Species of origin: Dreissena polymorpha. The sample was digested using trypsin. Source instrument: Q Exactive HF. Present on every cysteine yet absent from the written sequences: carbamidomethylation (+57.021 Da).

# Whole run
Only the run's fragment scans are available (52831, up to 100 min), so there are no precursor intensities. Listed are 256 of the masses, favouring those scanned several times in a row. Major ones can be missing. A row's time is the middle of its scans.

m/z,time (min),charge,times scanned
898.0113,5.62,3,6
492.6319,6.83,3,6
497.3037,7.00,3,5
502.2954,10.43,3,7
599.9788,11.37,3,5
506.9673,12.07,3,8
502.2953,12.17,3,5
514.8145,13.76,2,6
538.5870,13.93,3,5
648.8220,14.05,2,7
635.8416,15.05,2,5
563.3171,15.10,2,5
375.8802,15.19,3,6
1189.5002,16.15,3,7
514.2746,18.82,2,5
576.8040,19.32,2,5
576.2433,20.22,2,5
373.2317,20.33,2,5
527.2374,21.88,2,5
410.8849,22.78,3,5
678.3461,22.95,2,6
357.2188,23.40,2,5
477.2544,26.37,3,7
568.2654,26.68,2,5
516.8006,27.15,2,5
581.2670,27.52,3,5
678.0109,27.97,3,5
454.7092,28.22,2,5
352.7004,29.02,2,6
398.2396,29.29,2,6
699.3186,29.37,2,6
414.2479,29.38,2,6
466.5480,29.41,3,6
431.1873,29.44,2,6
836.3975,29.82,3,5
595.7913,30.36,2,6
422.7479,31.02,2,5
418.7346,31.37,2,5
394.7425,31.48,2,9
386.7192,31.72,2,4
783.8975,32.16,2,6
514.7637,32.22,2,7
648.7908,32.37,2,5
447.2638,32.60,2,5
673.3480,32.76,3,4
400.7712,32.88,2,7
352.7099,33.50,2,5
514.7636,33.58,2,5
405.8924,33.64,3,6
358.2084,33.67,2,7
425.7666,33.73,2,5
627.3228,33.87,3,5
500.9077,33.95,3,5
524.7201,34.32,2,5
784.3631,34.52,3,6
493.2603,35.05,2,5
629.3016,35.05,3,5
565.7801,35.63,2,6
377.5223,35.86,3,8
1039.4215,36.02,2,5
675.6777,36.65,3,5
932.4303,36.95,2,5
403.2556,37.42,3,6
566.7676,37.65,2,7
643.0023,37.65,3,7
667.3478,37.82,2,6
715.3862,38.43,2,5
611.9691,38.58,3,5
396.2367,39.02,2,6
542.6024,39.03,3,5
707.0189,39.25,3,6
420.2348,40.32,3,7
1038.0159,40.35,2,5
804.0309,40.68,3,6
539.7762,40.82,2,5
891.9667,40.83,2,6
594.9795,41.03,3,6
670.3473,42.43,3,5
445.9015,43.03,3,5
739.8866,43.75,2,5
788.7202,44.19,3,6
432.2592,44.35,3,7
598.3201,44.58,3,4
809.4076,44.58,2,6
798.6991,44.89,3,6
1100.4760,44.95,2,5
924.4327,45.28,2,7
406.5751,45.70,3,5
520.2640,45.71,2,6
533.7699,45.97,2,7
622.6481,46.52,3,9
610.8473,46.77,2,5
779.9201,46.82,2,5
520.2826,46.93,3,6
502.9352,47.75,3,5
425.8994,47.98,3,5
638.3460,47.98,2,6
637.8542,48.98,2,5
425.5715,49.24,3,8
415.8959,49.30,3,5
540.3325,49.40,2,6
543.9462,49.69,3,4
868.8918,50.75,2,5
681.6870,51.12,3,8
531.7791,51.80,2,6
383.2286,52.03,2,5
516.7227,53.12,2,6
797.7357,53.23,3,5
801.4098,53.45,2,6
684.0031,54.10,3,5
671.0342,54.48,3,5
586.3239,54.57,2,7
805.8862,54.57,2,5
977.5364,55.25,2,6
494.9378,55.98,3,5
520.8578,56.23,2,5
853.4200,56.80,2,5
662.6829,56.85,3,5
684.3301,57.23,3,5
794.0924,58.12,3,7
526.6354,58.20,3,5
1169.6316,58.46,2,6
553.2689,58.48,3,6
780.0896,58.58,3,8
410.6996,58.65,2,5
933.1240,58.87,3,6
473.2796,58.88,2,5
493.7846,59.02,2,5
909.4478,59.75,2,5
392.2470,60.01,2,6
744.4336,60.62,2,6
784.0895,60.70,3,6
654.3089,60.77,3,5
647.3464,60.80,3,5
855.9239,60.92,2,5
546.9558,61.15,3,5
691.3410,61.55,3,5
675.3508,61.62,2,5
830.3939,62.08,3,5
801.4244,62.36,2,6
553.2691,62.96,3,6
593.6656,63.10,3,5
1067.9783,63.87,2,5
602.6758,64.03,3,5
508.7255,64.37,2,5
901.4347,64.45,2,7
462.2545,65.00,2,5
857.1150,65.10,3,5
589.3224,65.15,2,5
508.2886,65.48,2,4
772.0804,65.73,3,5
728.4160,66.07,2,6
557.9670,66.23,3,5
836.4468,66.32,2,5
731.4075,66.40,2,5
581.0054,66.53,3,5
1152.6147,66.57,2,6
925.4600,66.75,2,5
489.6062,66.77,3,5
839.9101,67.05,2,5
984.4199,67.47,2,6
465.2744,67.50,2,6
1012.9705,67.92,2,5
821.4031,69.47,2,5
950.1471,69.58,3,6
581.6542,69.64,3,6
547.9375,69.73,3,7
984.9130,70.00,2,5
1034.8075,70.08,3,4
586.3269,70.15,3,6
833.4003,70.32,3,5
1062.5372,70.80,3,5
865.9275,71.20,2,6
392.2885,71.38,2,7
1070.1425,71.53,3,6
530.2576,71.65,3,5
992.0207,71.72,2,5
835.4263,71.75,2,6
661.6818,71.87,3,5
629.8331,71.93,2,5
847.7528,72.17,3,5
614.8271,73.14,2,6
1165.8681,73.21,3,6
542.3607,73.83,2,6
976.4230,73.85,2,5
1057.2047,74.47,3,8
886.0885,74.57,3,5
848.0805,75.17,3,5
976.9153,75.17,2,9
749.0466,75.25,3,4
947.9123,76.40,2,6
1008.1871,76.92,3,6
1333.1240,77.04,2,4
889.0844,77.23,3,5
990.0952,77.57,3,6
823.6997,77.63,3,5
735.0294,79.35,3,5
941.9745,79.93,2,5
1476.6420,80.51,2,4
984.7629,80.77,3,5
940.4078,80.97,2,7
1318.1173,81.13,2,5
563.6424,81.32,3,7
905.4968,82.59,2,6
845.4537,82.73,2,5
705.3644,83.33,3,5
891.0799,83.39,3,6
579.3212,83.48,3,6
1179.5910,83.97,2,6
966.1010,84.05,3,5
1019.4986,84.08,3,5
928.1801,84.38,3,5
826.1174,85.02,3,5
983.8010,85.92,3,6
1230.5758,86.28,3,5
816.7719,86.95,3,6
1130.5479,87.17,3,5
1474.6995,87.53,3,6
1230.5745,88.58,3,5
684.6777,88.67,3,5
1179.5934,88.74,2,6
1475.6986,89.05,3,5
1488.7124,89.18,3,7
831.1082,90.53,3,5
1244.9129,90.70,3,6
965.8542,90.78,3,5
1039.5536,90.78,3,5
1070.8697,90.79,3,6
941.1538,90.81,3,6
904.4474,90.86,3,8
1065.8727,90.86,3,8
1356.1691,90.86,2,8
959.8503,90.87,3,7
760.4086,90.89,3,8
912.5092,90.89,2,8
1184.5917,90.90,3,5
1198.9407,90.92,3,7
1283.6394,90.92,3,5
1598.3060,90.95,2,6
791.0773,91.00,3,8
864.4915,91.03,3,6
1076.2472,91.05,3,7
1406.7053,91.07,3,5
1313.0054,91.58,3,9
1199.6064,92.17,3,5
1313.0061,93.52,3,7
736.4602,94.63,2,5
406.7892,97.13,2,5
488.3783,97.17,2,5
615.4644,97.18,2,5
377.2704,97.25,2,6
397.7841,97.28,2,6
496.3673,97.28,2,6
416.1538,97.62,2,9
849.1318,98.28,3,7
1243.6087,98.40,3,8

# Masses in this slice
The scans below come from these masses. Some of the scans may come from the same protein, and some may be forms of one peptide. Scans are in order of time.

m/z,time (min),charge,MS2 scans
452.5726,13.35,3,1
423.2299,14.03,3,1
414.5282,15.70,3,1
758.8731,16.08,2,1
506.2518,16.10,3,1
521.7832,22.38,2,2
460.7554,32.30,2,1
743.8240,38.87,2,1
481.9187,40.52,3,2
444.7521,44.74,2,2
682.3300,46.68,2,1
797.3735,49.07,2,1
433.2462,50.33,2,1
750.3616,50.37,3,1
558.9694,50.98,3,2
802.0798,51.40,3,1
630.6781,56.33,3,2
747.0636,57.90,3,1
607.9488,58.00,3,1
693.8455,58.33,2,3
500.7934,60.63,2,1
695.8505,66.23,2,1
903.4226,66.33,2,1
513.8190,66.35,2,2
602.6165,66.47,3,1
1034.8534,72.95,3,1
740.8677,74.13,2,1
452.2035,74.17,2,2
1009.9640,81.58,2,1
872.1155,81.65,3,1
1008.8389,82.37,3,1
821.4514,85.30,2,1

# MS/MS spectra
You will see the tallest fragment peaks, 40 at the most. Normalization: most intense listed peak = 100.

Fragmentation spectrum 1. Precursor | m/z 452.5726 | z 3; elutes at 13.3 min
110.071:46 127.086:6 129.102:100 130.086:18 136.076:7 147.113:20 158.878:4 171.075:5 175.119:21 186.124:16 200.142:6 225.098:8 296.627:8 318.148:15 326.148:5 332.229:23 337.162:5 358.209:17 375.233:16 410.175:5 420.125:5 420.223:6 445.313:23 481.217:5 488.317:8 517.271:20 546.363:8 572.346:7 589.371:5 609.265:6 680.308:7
Labelled peaks:
110.071 imm. H
129.102 y1-H2O
130.086 y1-NH3
147.113 y1
296.627 b6-NH3²⁺
337.162 b3
358.209 y3-NH3
375.233 y3
410.175 int HSAN
488.317 y4
572.346 y5-NH3
589.371 y5
609.265 b6
680.308 b7
Top candidate: AQHSANASTLGK(carb)K
Match confidence: strong, 85%
Could also be: -
Protein: Septin (DPMN_159526, A0A9D4IMX2)

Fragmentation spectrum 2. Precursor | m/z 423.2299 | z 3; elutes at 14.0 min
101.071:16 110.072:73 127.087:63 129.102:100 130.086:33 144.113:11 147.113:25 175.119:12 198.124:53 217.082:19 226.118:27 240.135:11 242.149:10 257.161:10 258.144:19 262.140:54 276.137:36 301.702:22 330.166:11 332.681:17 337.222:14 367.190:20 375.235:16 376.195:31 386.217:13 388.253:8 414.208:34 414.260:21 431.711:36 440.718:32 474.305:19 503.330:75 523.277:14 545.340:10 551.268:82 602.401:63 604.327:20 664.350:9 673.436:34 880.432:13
Labelled peaks:
101.071 imm. Q
110.072 imm. H
129.102 y1-H2O
130.086 y1-NH3
147.113 y1
217.082 int SE
242.149 int LQ
257.161 y2-H2O
258.144 y2-NH3
276.137 b4²⁺
330.166 int ISE
332.681 b5²⁺
367.190 b6-H2O²⁺
376.195 b6²⁺
386.217 a3
388.253 y3
414.208 b3
431.711 b7-H2O²⁺
440.718 b7²⁺
551.268 b4
604.327 y5
664.350 b5
880.432 b7
Top candidate: RQEHISELQK
Match confidence: very strong, 99%
Could also be: -
Protein: Septin (DPMN_159526, A0A9D4IMX2)

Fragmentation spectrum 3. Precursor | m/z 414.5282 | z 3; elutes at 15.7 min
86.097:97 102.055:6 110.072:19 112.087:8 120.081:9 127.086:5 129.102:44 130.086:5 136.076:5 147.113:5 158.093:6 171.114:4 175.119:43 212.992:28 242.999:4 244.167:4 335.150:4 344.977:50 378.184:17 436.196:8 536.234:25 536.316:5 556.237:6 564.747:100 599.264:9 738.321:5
Labelled peaks:
86.097 imm. L/I
112.087 imm. R-NH3
136.076 imm. Y
158.093 y1-NH3
171.114 b2
175.119 y1
335.150 y2
378.184 y5²⁺
436.196 y3
536.234 y8²⁺
556.237 y9-NH3²⁺
564.747 y9²⁺
599.264 y4
Top candidate: LGSNDRYTCR
Match confidence: very strong, 99%
Could also be: -
Protein: Myosin ID (DPMN_061933, A0A9D4HHM2)

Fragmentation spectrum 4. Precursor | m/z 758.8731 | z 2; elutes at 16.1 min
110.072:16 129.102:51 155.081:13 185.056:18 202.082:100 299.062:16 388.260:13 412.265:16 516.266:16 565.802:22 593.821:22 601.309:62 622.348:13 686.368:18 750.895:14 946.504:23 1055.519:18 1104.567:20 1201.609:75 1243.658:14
Labelled peaks:
110.072 imm. H
129.102 y1-H2O
155.081 int PG
185.056 b2-NH3
202.082 b2
412.265 y3
601.309 y10²⁺
946.504 y7
1104.567 y9
1201.609 y10
Top candidate: SNNPGTYEELHKK
Match confidence: strong, 90%
Could also be: -
Protein: Uncharacterized protein (DPMN_079866, A0A9D4BIQ5)

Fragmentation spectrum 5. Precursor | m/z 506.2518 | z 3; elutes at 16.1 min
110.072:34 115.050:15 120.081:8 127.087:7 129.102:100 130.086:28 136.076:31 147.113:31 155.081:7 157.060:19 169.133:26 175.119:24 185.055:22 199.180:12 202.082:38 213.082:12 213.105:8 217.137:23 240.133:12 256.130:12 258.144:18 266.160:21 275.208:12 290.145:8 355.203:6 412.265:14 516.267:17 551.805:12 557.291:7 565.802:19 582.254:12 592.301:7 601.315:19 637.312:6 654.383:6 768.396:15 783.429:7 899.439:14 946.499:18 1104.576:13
The same neutral mass as scan 4, in a different charge state and at about the same time. Shared peaks include scan 4's b2, y3, y7, y9 and y10²⁺.
Labelled peaks:
110.072 imm. H
129.102 y1-H2O
130.086 y1-NH3
136.076 imm. Y
147.113 y1
185.055 b2-NH3
202.082 b2
256.130 int PGT
275.208 y2
412.265 y3
592.301 y10-H2O²⁺
601.315 y10²⁺
654.383 y5
783.429 y6
946.499 y7
1104.576 y9
Top candidate: SNNPGTYEELHKK
Match confidence: very strong, 99%
Could also be: -
Protein: Uncharacterized protein (DPMN_079866, A0A9D4BIQ5)

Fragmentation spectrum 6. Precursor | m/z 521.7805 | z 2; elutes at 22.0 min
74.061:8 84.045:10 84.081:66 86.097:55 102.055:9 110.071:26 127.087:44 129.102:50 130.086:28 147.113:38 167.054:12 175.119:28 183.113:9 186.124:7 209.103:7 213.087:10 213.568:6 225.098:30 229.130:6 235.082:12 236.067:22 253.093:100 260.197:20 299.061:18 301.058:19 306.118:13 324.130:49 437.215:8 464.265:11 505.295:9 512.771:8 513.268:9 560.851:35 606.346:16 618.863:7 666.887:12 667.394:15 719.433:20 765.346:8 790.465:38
Labelled peaks:
74.061 imm. T
84.081 imm. K-NH3
86.097 imm. L/I
110.071 imm. H
129.102 y1-H2O
130.086 y1-NH3
147.113 y1
209.103 int HA
225.098 a2
235.082 b2-H2O
253.093 b2
260.197 y2
306.118 b3-H2O
324.130 b3
437.215 b4
464.265 y9²⁺
505.295 y5
512.771 prec-H2O²⁺
513.268 prec-NH3²⁺
606.346 y6
719.433 y7
765.346 b8-H2O
790.465 y8
Top candidate: DHALTSGTIK
Match confidence: very strong, 99%
Could also be: -
Protein: Elongin-C (DPMN_082911, A0A9D4BAK8)

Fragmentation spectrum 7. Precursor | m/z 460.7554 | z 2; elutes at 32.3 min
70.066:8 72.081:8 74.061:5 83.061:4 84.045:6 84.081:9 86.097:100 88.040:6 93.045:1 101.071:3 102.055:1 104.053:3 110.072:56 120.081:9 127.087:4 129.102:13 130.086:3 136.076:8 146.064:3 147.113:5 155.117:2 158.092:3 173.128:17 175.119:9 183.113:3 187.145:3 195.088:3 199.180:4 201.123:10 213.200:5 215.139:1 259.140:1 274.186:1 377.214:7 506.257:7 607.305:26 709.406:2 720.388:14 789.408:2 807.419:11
Labelled peaks:
74.061 imm. T
84.045 imm. E-H2O
86.097 imm. L/I
102.055 imm. E
158.092 y1-NH3
173.128 a2
175.119 y1
183.113 b2-H2O
187.145 int IT-CO
201.123 b2
215.139 int IT
259.140 y2-NH3
377.214 y3
506.257 y4
607.305 y5
720.388 y6
789.408 y7-H2O
807.419 y7
Top candidate: LSITETTR
Match confidence: very strong, 99%
Could also be: -
Protein: Myosin ID (DPMN_061933, A0A9D4HHM2)

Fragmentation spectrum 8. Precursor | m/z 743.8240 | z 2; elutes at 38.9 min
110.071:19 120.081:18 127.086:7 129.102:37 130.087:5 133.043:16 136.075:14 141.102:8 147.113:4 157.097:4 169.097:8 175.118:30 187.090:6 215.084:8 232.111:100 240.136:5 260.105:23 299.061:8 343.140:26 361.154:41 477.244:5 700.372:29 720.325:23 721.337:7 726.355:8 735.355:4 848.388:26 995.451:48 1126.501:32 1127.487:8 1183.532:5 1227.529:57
Labelled peaks:
120.081 imm. F
133.043 a1
175.118 y1
232.111 a2
260.105 b2
343.140 b3-H2O
361.154 b3
477.244 y4
720.325 y6
848.388 y7
995.451 y8
1126.501 y9
1227.529 y10
Top candidate: CVTMFQNENSTR
Match confidence: very strong, 99%
Could also be: -
Protein: protein kinase C (DPMN_096446, A0A9D4L9S1)

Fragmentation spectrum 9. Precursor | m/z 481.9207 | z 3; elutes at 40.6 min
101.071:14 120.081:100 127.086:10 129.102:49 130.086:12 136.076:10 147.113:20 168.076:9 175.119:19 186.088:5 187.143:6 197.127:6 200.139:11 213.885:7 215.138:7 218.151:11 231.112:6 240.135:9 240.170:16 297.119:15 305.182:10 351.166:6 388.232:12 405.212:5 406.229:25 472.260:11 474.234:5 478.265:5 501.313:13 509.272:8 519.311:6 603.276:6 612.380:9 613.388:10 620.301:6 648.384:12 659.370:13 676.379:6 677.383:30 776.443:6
Labelled peaks:
101.071 imm. Q
120.081 imm. F
129.102 y1-H2O
130.086 y1-NH3
147.113 y1
187.143 int TI-CO
197.127 int TI-H2O
200.139 y2-H2O
215.138 int TI
218.151 y2
240.135 b2-H2O
305.182 y3
405.212 b3
406.229 y4
474.234 b4-H2O
519.311 y5
603.276 b5-NH3
620.301 b5
659.370 y7-H2O
677.383 y7
Top candidate: KEFSQFGTITSAK
Match confidence: very strong, 99%
Could also be: -
Protein: RRM domain-containing protein (DPMN_183033, A0A9D4DQB0)

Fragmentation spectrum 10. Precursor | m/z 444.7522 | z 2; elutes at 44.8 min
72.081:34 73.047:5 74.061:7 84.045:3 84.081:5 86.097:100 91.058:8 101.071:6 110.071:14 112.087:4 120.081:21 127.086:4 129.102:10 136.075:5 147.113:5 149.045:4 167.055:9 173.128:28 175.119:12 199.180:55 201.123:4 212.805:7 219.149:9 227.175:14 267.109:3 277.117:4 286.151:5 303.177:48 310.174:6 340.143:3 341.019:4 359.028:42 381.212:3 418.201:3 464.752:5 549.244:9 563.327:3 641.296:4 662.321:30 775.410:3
Labelled peaks:
84.045 imm. Q-NH3
86.097 imm. L/I
101.071 imm. Q
112.087 imm. R-NH3
175.119 y1
199.180 a2
227.175 b2
286.151 y2-NH3
303.177 y2
418.201 y3
549.244 y4
662.321 y5
775.410 y6
Top candidate: IILMDQR
Match confidence: very strong, 99%
Could also be: -
Protein: Proline iminopeptidase (DPMN_057837, A0A9D4HFD0)

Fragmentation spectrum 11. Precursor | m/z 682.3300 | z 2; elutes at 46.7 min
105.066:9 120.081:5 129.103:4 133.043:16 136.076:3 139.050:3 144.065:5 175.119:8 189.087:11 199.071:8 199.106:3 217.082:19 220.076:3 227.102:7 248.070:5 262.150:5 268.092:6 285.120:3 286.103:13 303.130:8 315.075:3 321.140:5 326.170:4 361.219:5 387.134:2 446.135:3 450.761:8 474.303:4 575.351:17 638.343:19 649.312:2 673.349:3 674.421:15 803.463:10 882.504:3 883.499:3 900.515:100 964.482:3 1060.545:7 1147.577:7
Labelled peaks:
133.043 imm. C(cam)
175.119 y1
189.087 a2
199.071 b2-H2O
199.106 int PE-CO
217.082 b2
220.076 int SC-CO
227.102 int PE
248.070 int SC
262.150 y2
286.103 b3-H2O
326.170 int PEV
361.219 y3
387.134 int CPE
446.135 b4-H2O
450.761 y8²⁺
474.303 y4
575.351 y5
674.421 y6
803.463 y7
882.504 y8-H2O
883.499 y8-H2O+i
900.515 y8
1060.545 y9
1147.577 y10
Top candidate: DTSCPEVTIVSR
Match confidence: very strong, 99%
Could also be: -
Protein: Peptidoglycan-recognition protein (DPMN_056893, A0A9D4CSJ6)

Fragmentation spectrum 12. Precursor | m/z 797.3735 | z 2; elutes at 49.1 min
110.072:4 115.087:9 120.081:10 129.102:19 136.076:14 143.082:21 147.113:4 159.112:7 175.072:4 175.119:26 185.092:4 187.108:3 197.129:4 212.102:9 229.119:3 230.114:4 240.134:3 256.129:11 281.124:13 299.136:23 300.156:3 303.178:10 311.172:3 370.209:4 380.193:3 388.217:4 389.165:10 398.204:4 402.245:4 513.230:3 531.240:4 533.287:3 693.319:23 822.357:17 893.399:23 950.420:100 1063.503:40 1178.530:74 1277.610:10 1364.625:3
Labelled peaks:
115.087 a2
143.082 b2
159.112 int SV-CO
175.072 int SS
175.119 y1
187.108 int SV
212.102 b3-H2O
229.119 int DL
230.114 b3
299.136 b4-H2O
303.178 y2
389.165 int SSVD
398.204 b5-H2O
402.245 y3
513.230 b6-H2O
531.240 b6
533.287 y4
693.319 y5
822.357 y6
893.399 y7
950.420 y8
1063.503 y9
1178.530 y10
1277.610 y11
1364.625 y12
Top candidate: AASSVDLGAECMVQR
Match confidence: very strong, 99%
Could also be: -
Protein: Uncharacterized protein (DPMN_079866, A0A9D4BIQ5)

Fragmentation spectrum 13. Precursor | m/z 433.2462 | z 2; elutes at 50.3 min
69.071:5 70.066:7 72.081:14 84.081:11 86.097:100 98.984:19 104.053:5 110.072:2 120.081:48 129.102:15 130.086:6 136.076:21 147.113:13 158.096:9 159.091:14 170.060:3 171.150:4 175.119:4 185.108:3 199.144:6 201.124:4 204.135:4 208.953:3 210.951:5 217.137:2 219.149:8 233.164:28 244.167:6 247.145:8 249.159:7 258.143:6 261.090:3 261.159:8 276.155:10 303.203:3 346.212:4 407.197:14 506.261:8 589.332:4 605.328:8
Labelled peaks:
72.081 imm. V
84.081 imm. K-NH3
86.097 imm. L/I
104.053 imm. M
120.081 imm. F
129.102 y1-H2O
130.086 y1-NH3
147.113 y1
171.150 int VV-CO
199.144 int VV
219.149 int FV-CO
233.164 a2
247.145 int FV
258.143 y2-H2O
261.090 int ME
261.159 b2
276.155 y2
346.212 int FVV
407.197 y3
506.261 y4
605.328 y5
Top candidate: IFVVMEK
Match confidence: very strong, 99%
Could also be: -
Protein: protein kinase C (DPMN_096446, A0A9D4L9S1)

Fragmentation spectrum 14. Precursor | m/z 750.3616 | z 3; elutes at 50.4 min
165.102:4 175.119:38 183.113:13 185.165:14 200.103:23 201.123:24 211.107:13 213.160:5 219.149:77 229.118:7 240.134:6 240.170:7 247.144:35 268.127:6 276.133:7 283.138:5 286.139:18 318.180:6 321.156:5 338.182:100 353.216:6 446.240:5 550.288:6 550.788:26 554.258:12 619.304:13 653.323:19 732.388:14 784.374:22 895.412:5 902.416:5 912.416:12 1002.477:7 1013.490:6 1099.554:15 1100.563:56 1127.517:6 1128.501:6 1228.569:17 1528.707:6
Labelled peaks:
175.119 y1
183.113 int VT-H2O
200.103 int AQ
201.123 int VT
219.149 a2
247.144 b2
276.133 int QF
318.180 b3
321.156 y2-NH3
338.182 y2
446.240 b4
554.258 y4
653.323 y5
784.374 y6
895.412 y7-NH3
902.416 y15²⁺
912.416 y7
1127.517 y9
1228.569 y10
1528.707 y13
Top candidate: FVAQFQGDKTNTQMVTDYR
Match confidence: very strong, 99%
Could also be: -
Protein: Uncharacterized protein (DPMN_079866, A0A9D4BIQ5)

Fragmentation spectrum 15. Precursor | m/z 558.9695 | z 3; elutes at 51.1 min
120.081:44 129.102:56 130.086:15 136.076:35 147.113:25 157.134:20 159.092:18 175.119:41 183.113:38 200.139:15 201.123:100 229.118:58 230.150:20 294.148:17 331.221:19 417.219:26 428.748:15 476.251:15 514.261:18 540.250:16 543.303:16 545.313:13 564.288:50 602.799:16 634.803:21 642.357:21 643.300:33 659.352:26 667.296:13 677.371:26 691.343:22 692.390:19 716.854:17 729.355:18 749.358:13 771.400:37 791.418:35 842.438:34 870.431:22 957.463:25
Labelled peaks:
120.081 imm. F
175.119 y1
417.219 y3
514.261 int RLED
564.288 y4
642.357 b5
677.371 y5
771.400 b6
791.418 y6
Top candidate: KRLEDEINLFNQR
Match confidence: very strong, 99%
Could also be: -
Protein: Septin (DPMN_159526, A0A9D4IMX2)

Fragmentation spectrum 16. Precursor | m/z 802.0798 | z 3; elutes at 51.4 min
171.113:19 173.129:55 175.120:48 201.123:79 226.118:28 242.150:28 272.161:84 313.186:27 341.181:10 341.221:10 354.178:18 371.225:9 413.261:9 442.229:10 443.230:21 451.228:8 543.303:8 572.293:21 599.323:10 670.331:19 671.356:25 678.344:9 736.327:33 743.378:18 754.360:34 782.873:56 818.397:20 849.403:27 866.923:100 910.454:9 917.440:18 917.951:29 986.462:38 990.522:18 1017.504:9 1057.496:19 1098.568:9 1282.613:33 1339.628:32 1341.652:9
Labelled peaks:
171.113 int AV
173.129 a2
175.120 y1
201.123 b2
226.118 int PQ
272.161 b3
354.178 int AGPQ
371.225 b4
451.228 int PAGPQ
670.331 y11²⁺
736.327 y5
754.360 y13²⁺
782.873 y14²⁺
818.397 y15²⁺
849.403 y6
866.923 y16²⁺
917.440 y17²⁺
986.462 y7
1017.504 y19²⁺
1057.496 y8
1282.613 y10
1339.628 y11
Top candidate: SLAVSLTPAGPAGPQAHLTYCHR
Match confidence: very strong, 99%
Could also be: -
Protein: Uncharacterized protein (DPMN_079866, A0A9D4BIQ5)

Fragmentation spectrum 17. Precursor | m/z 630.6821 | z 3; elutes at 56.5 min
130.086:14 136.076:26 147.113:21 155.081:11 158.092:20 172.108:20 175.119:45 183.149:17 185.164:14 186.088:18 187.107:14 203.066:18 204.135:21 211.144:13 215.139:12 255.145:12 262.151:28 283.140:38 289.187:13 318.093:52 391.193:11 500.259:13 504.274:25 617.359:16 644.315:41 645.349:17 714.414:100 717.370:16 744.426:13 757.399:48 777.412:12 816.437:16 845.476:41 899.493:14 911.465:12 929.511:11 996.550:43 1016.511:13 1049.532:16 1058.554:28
Labelled peaks:
136.076 imm. Y
158.092 y1-NH3
175.119 y1
262.151 y2
283.140 int PGQ
391.193 y3
504.274 y4
617.359 y5
714.414 y6
777.412 b7-H2O
899.493 y8
996.550 y9
Top candidate: TKYSTLTVPGQPLLESR
Match confidence: very strong, 99%
Could also be: -
Protein: protein kinase C (DPMN_096446, A0A9D4L9S1)
Further peaks fit a co-eluting peptide: SDDVTVDAGLAAK (2+, m/z 631.32): y1 147.113, b2 203.066, y3 289.187, b3 318.093, y8 744.426, y9 845.476

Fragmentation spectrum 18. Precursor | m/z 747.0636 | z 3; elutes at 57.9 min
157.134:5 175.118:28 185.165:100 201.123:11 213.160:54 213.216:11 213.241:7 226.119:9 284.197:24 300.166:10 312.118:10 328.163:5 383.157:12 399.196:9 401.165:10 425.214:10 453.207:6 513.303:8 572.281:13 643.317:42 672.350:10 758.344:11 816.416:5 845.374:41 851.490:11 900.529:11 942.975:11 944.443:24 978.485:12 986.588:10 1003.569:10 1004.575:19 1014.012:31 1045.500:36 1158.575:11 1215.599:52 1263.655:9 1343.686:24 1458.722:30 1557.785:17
Labelled peaks:
175.118 y1
185.165 a2
201.123 int TV
213.160 b2
284.197 b3
328.163 int GGNV
572.281 y4
643.317 y5
672.350 y12²⁺
758.344 y6
845.374 y7
942.975 y18²⁺
944.443 y8
978.485 y19²⁺
1014.012 y20²⁺
1045.500 y9
1158.575 y10
1215.599 y11
1343.686 y12
1458.722 y13
1557.785 y14
Top candidate: VIAAGGNVVDKGLTVSDAYYAR
Match confidence: very strong, 99%
Could also be: -
Protein: Myosin ID (DPMN_061933, A0A9D4HHM2)

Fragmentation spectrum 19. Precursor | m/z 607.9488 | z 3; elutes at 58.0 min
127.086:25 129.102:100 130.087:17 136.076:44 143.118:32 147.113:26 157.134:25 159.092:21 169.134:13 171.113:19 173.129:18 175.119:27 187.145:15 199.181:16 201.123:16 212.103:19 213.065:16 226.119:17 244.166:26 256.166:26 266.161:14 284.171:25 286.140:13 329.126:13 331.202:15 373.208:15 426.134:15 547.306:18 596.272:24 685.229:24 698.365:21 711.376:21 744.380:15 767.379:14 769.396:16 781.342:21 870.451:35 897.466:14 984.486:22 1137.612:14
Labelled peaks:
129.102 y1-H2O
130.087 y1-NH3
136.076 imm. Y
147.113 y1
159.092 imm. W
266.161 y2-H2O
284.171 y2
329.126 int CPA
426.134 b3
685.229 b5
698.365 y5
769.396 y6
870.451 y7
1137.612 y10
Top candidate: YDM(ox)VCPAVTAWDLHK
Match confidence: very strong, 99%
Could also be: -
Protein: Proline iminopeptidase (DPMN_057837, A0A9D4HFD0)

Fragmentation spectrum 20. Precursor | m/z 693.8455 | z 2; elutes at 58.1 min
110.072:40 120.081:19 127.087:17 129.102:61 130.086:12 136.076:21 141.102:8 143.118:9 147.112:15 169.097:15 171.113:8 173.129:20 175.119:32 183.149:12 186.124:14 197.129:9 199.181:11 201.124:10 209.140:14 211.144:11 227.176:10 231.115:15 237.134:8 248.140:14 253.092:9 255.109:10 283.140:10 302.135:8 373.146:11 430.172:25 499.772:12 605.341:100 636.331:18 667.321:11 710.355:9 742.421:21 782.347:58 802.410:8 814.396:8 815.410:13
Labelled peaks:
120.081 imm. F
136.076 imm. Y
175.119 y1
255.109 b2-NH3
605.341 y5
636.331 y10²⁺
667.321 b5
782.347 b6
Top candidate: DRTFFDPAVYR
Match confidence: strong, 90%
Could also be: -
Protein: Proline iminopeptidase (DPMN_057837, A0A9D4HFD0)

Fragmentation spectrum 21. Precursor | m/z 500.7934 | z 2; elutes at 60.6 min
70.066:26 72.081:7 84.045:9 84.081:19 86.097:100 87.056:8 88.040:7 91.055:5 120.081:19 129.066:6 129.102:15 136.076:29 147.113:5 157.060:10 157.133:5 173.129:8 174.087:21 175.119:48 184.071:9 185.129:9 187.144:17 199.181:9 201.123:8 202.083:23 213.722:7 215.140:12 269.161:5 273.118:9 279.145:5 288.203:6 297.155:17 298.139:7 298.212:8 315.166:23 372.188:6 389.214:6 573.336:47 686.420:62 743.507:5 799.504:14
Labelled peaks:
72.081 imm. V
86.097 imm. L/I
87.056 a1
88.040 imm. D
157.133 int IA-CO
173.129 int SI-CO
174.087 a2
175.119 y1
184.071 b2-H2O
185.129 int IA
201.123 int SI
202.083 b2
273.118 y2-NH3
297.155 b3-H2O
298.139 b3-NH3
298.212 int IIA
315.166 b3
372.188 y3-NH3
389.214 y3
573.336 y5
686.420 y6
799.504 y7
Top candidate: NSIIALVDR
Match confidence: very strong, 99%
Could also be: -
Protein: Myosin ID (DPMN_061933, A0A9D4HHM2)

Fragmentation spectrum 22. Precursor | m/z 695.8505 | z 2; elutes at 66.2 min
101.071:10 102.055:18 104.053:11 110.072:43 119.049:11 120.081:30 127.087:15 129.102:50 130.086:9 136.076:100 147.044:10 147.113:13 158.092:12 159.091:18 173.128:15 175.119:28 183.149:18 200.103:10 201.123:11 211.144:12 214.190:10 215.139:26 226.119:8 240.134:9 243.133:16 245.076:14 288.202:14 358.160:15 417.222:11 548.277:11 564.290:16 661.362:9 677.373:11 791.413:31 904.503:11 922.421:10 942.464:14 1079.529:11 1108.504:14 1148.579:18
Compared with scan 15, this peptide measures about 284.20 Da lighter. The peaks in common include scan 15's y1, y3, y4, y5 and y6. Moved by the same mass: that scan's b5 to 358.160 (b3 here).
Labelled peaks:
101.071 imm. Q
102.055 imm. E
120.081 imm. F
158.092 y1-NH3
175.119 y1
215.139 a2
243.133 b2
358.160 b3
417.222 y3
564.290 y4
677.373 y5
791.413 y6
904.503 y7
1148.579 y9
Top candidate: LEDEINLFNQR
Match confidence: very strong, 99%
Could also be: -
Protein: Septin (DPMN_159526, A0A9D4IMX2)

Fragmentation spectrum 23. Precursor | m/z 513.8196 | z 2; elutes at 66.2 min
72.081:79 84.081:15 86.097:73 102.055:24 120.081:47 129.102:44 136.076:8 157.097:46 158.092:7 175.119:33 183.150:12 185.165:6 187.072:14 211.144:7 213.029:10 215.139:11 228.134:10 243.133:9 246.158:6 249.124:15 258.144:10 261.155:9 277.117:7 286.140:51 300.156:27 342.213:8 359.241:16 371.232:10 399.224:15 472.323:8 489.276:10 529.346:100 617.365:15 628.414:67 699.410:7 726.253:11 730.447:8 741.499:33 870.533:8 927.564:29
Labelled peaks:
72.081 imm. V
86.097 imm. L/I
102.055 imm. E
129.102 a2
157.097 b2
158.092 y1-NH3
175.119 y1
187.072 int GE
215.139 int EL-CO
243.133 int EL
246.158 y2
258.144 a3
286.140 b3
300.156 int GEL
342.213 y3-NH3
359.241 y3
371.232 a4
399.224 b4
472.323 y4
529.346 y5
628.414 y6
741.499 y7
870.533 y8
927.564 y9
Top candidate: VGELVGILAR
Match confidence: very strong, 99%
Could also be: -
Protein: Myosin ID (DPMN_061933, A0A9D4HHM2)

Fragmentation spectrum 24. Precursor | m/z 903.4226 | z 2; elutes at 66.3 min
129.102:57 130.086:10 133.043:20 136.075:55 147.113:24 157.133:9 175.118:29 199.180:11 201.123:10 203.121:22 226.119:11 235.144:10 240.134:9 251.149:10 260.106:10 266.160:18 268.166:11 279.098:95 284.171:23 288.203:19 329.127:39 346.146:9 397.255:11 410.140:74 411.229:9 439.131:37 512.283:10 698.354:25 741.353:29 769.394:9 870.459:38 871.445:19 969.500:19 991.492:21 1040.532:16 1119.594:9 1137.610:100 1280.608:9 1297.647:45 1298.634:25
Relative to scan 19, the neutral mass is about 15.99 Da lighter. Recurring here: scan 19's y1, y2, y5, y6, y7 and y10. Shifted by that mass: scan 19's b3 to 410.140.
Labelled peaks:
129.102 y1-H2O
130.086 y1-NH3
133.043 imm. C(cam)
136.075 imm. Y
147.113 y1
201.123 int VT
251.149 int LH
260.106 int VC
266.160 y2-H2O
268.166 int PAV
279.098 b2
284.171 y2
329.127 int CPA
397.255 y3
410.140 b3
512.283 y4
698.354 y5
769.394 y6
870.459 y7
969.500 y8
1040.532 y9
1119.594 y10-H2O
1137.610 y10
1280.608 y11-NH3
1297.647 y11
Top candidate: YDMVCPAVTAWDLHK
Match confidence: very strong, 99%
Could also be: -
Protein: Proline iminopeptidase (DPMN_057837, A0A9D4HFD0)

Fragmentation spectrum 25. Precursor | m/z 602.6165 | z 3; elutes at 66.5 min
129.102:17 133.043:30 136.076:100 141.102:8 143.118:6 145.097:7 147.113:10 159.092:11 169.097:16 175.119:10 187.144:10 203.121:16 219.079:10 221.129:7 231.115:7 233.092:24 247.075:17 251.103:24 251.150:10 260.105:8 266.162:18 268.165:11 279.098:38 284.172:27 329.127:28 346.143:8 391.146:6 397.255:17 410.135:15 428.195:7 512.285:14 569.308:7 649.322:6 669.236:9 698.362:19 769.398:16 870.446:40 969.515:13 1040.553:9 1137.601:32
Same neutral mass as scan 24, in a different charge state and at about the same time. Recurring here: that scan's y3, y4, y5, y6, y7, y8, y9 and y10.
Labelled peaks:
129.102 y1-H2O
133.043 imm. C(cam)
136.076 imm. Y
141.102 int PA-CO
147.113 y1
159.092 imm. W
169.097 int PA
203.121 int MV-CO
219.079 int DM-CO
231.115 int MV
247.075 int DM
251.103 a2
251.150 int LH
260.105 int VC
266.162 y2-H2O
268.165 int PAV
279.098 b2
284.172 y2
329.127 int CPA
346.143 int DMV
391.146 int MVC
397.255 y3
410.135 b3
428.195 int VCPA
512.285 y4
569.308 y10²⁺
649.322 y11²⁺
669.236 b5
698.362 y5
769.398 y6
870.446 y7
969.515 y8
1040.553 y9
1137.601 y10
Top candidate: YDMVCPAVTAWDLHK
Match confidence: very strong, 99%
Could also be: -
Protein: Proline iminopeptidase (DPMN_057837, A0A9D4HFD0)

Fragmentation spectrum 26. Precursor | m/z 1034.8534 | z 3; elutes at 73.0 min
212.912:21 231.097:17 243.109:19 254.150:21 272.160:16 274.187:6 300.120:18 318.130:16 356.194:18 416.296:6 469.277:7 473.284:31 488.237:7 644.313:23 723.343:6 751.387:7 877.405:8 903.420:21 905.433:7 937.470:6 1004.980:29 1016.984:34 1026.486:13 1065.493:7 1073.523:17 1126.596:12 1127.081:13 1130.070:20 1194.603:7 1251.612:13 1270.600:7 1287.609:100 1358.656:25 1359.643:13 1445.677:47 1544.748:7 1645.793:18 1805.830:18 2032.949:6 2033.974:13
Labelled peaks: no assignments
Top candidate: no reliable match

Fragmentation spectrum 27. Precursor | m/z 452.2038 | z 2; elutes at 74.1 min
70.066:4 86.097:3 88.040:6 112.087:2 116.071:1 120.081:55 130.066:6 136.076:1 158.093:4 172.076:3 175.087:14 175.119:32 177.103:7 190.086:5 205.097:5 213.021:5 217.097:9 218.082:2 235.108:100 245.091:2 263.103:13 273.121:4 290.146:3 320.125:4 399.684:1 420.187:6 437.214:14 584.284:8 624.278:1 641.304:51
Labelled peaks:
88.040 a1
112.087 imm. R-NH3
120.081 imm. F
158.093 y1-NH3
175.119 y1
177.103 int FG-CO
205.097 int FG
235.108 a2
245.091 b2-H2O
263.103 b2
273.121 y2-NH3
290.146 y2
320.125 b3
420.187 y3-NH3
437.214 y3
584.284 y4
624.278 y5-NH3
641.304 y5
Top candidate: DFGFFDR
Match confidence: very strong, 99%
Could also be: -
Protein: SHSP domain-containing protein (DPMN_013538, A0A9D4S2L9)

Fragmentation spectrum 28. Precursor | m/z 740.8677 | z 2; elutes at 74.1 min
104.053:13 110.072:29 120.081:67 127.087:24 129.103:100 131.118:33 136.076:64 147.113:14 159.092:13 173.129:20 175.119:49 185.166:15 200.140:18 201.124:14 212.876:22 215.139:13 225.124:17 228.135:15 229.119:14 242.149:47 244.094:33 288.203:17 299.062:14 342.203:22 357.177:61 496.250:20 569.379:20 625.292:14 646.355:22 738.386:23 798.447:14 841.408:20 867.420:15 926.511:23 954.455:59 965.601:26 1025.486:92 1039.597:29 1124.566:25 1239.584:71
Labelled peaks:
120.081 imm. F
175.119 y1
225.124 b2-NH3
242.149 b2
244.094 int QD
357.177 b3
496.250 y4
625.292 y5
738.386 y6
867.420 y7
954.455 y8
1025.486 y9
1124.566 y10
1239.584 y11
Top candidate: LQDVASEIESSFR
Match confidence: very strong, 99%
Could also be: -
Protein: Uncharacterized protein (DPMN_001399, A0A9D4MLB5)

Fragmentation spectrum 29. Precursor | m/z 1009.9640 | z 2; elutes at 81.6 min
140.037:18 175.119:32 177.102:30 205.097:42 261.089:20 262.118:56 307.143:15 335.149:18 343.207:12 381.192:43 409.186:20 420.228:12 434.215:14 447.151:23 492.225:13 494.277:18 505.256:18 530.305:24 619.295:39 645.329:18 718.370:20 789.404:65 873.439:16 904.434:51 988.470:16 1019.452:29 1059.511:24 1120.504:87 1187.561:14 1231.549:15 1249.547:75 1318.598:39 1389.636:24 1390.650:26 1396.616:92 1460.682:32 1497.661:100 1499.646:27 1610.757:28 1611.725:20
Labelled peaks:
175.119 y1
177.102 a2
205.097 b2
262.118 b3
335.149 y2
381.192 a4
409.186 b4
434.215 y3
505.256 y4
619.295 y5
718.370 y6
789.404 y7
904.434 y8
1019.452 y9
1120.504 y10
1249.547 y11
1396.616 y12
1497.661 y13
1610.757 y14
Top candidate: GFGFLTFETDDAVNAVCR
Match confidence: very strong, 99%
Could also be: -
Protein: RRM domain-containing protein (DPMN_103556, A0A9D4JZA4)

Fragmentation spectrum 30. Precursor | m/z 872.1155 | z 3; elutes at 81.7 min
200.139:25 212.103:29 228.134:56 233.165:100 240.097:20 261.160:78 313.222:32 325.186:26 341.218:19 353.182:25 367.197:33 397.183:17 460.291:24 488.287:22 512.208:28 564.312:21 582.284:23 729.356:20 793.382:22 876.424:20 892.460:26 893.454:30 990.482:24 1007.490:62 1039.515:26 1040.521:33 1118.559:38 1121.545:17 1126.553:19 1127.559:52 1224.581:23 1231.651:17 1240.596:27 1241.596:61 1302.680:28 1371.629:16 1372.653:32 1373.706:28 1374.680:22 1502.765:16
Labelled peaks:
212.103 int PN
228.134 int LGG
233.165 a2
261.160 b2
313.222 int AIK
325.186 int LPN
341.218 int LGGL
367.197 y3
397.183 int PNNA
460.291 a5
488.287 b5
512.208 int PNNAD
582.284 y5
729.356 y6
876.424 y7
990.482 y8
1007.490 y18²⁺
1118.559 y9
1224.581 b12-NH3
1231.651 y10
1241.596 b12
1302.680 y11
1373.706 y12
1502.765 y13
Top candidate: IFLGGLPNNADEAAIKNFFSQYGK
Match confidence: very strong, 99%
Could also be: -
Protein: RRM domain-containing protein (DPMN_103556, A0A9D4JZA4)

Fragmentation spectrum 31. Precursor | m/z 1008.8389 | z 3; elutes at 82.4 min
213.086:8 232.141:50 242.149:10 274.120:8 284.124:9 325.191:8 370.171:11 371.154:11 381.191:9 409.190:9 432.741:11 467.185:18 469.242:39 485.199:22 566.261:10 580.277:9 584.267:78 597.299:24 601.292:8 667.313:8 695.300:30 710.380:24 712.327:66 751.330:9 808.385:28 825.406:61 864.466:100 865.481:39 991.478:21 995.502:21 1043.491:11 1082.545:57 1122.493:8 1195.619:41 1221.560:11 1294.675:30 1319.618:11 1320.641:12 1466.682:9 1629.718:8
Labelled peaks:
232.141 y2
381.191 a4
409.190 b4
432.741 y8²⁺
864.466 y8
995.502 y9
1043.491 b9
1082.545 y10
1195.619 y11
1294.675 y12
1629.718 b14
Top candidate: GFGFVTYRDPSCLEVVLSMPAHIVDGR via the M+2 peak
Match confidence: strong, 90%
Could also be: -
Protein: RRM domain-containing protein (DPMN_103556, A0A9D4JZA4)

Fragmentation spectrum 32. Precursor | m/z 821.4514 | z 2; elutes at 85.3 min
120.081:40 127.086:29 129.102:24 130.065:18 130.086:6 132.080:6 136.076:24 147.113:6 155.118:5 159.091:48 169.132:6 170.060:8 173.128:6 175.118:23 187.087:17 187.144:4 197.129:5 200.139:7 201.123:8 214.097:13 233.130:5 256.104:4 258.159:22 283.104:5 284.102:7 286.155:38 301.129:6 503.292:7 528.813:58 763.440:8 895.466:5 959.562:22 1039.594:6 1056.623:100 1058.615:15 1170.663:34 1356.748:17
Labelled peaks:
120.081 imm. F
159.091 imm. W
169.132 int PV-CO
173.128 int LS-CO
175.118 y1
197.129 int PV
201.123 int LS
258.159 a2
286.155 b2
301.129 int WN
503.292 y5
528.813 y10²⁺
763.440 y7
959.562 y9
1039.594 y10-NH3
1056.623 y10
1170.663 y11
1356.748 y12
Top candidate: VWWNPPVFLSGALR
Match confidence: very strong, 98%
Could also be: -
Protein: Constitutive coactivator of PPAR-gamma-like protein 1 (DPMN_118690, A0A9D4JLZ0)

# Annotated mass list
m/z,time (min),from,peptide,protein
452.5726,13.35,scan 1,AQHSANASTLGK(carb)K,Septin (A0A9D4IMX2)
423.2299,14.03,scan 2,RQEHISELQK,Septin (A0A9D4IMX2)
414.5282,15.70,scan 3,LGSNDRYTCR,Myosin ID (A0A9D4HHM2)
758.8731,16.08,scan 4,SNNPGTYEELHKK,Uncharacterized protein (A0A9D4BIQ5)
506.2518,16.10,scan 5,SNNPGTYEELHKK,Uncharacterized protein (A0A9D4BIQ5)
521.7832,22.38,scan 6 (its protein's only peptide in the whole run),DHALTSGTIK,Elongin-C (A0A9D4BAK8) (rests on one peptide)
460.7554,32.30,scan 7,LSITETTR,Myosin ID (A0A9D4HHM2)
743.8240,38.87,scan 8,CVTMFQNENSTR,protein kinase C (A0A9D4L9S1)
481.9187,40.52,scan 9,KEFSQFGTITSAK,RRM domain-containing protein (A0A9D4DQB0)
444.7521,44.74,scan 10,IILMDQR,Proline iminopeptidase (A0A9D4HFD0)
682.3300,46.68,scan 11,DTSCPEVTIVSR,Peptidoglycan-recognition protein (A0A9D4CSJ6)
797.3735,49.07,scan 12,AASSVDLGAECMVQR,Uncharacterized protein (A0A9D4BIQ5)
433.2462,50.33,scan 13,IFVVMEK,protein kinase C (A0A9D4L9S1)
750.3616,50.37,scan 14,FVAQFQGDKTNTQMVTDYR,Uncharacterized protein (A0A9D4BIQ5)
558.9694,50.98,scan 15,KRLEDEINLFNQR,Septin (A0A9D4IMX2)
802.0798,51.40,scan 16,SLAVSLTPAGPAGPQAHLTYCHR,Uncharacterized protein (A0A9D4BIQ5)
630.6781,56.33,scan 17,TKYSTLTVPGQPLLESR,protein kinase C (A0A9D4L9S1)
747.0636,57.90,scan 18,VIAAGGNVVDKGLTVSDAYYAR,Myosin ID (A0A9D4HHM2)
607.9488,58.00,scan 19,YDM(ox)VCPAVTAWDLHK,Proline iminopeptidase (A0A9D4HFD0)
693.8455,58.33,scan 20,DRTFFDPAVYR,Proline iminopeptidase (A0A9D4HFD0)
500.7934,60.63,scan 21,NSIIALVDR,Myosin ID (A0A9D4HHM2)
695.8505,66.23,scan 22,LEDEINLFNQR,Septin (A0A9D4IMX2)
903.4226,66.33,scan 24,YDMVCPAVTAWDLHK,Proline iminopeptidase (A0A9D4HFD0)
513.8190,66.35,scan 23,VGELVGILAR,Myosin ID (A0A9D4HHM2)
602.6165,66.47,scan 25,YDMVCPAVTAWDLHK,Proline iminopeptidase (A0A9D4HFD0)
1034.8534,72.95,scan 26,no label,-
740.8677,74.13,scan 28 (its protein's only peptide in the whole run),LQDVASEIESSFR,Uncharacterized protein (A0A9D4MLB5) (rests on one peptide)
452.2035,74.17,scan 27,DFGFFDR,SHSP domain-containing protein (A0A9D4S2L9)
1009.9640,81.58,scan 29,GFGFLTFETDDAVNAVCR,RRM domain-containing protein (A0A9D4JZA4)
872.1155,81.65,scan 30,IFLGGLPNNADEAAIKNFFSQYGK,RRM domain-containing protein (A0A9D4JZA4)
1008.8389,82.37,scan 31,GFGFVTYRDPSCLEVVLSMPAHIVDGR via the M+2 peak,RRM domain-containing protein (A0A9D4JZA4)
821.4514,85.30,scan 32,VWWNPPVFLSGALR,Constitutive coactivator of PPAR-gamma-like protein 1 (A0A9D4JLZ0)

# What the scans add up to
- Scans 1, 2, 15 and 22: 4 peptides of Septin (DPMN_159526, A0A9D4IMX2). These scans cover residues 346-355, 405-417 and 419-431 of its 433 residues.
- Scans 3, 7, 18, 21 and 23: 5 peptides of Myosin ID (DPMN_061933, A0A9D4HHM2). These scans cover residues 325-346, 485-494, 558-565, 576-584 and 945-954 of its 1010 residues.
- Scans 4, 5, 12, 14 and 16: 4 peptides of Uncharacterized protein (DPMN_079866, A0A9D4BIQ5). These scans cover residues 60-72, 159-177, 207-221 and 245-267 of its 353 residues.
- Scans 8, 13 and 17: 3 peptides of protein kinase C (DPMN_096446, A0A9D4L9S1). These scans cover residues 134-150, 349-360 and 550-556 of its 806 residues.
- Scans 10, 19, 20, 24 and 25: 3 peptides of Proline iminopeptidase (DPMN_057837, A0A9D4HFD0). These scans cover residues 82-99 and 295-309 of its 345 residues.
- Scans 29, 30 and 31: 3 peptides of RRM domain-containing protein (DPMN_103556, A0A9D4JZA4). These scans cover residues 52-78, 144-167 and 184-201 of its 211 residues.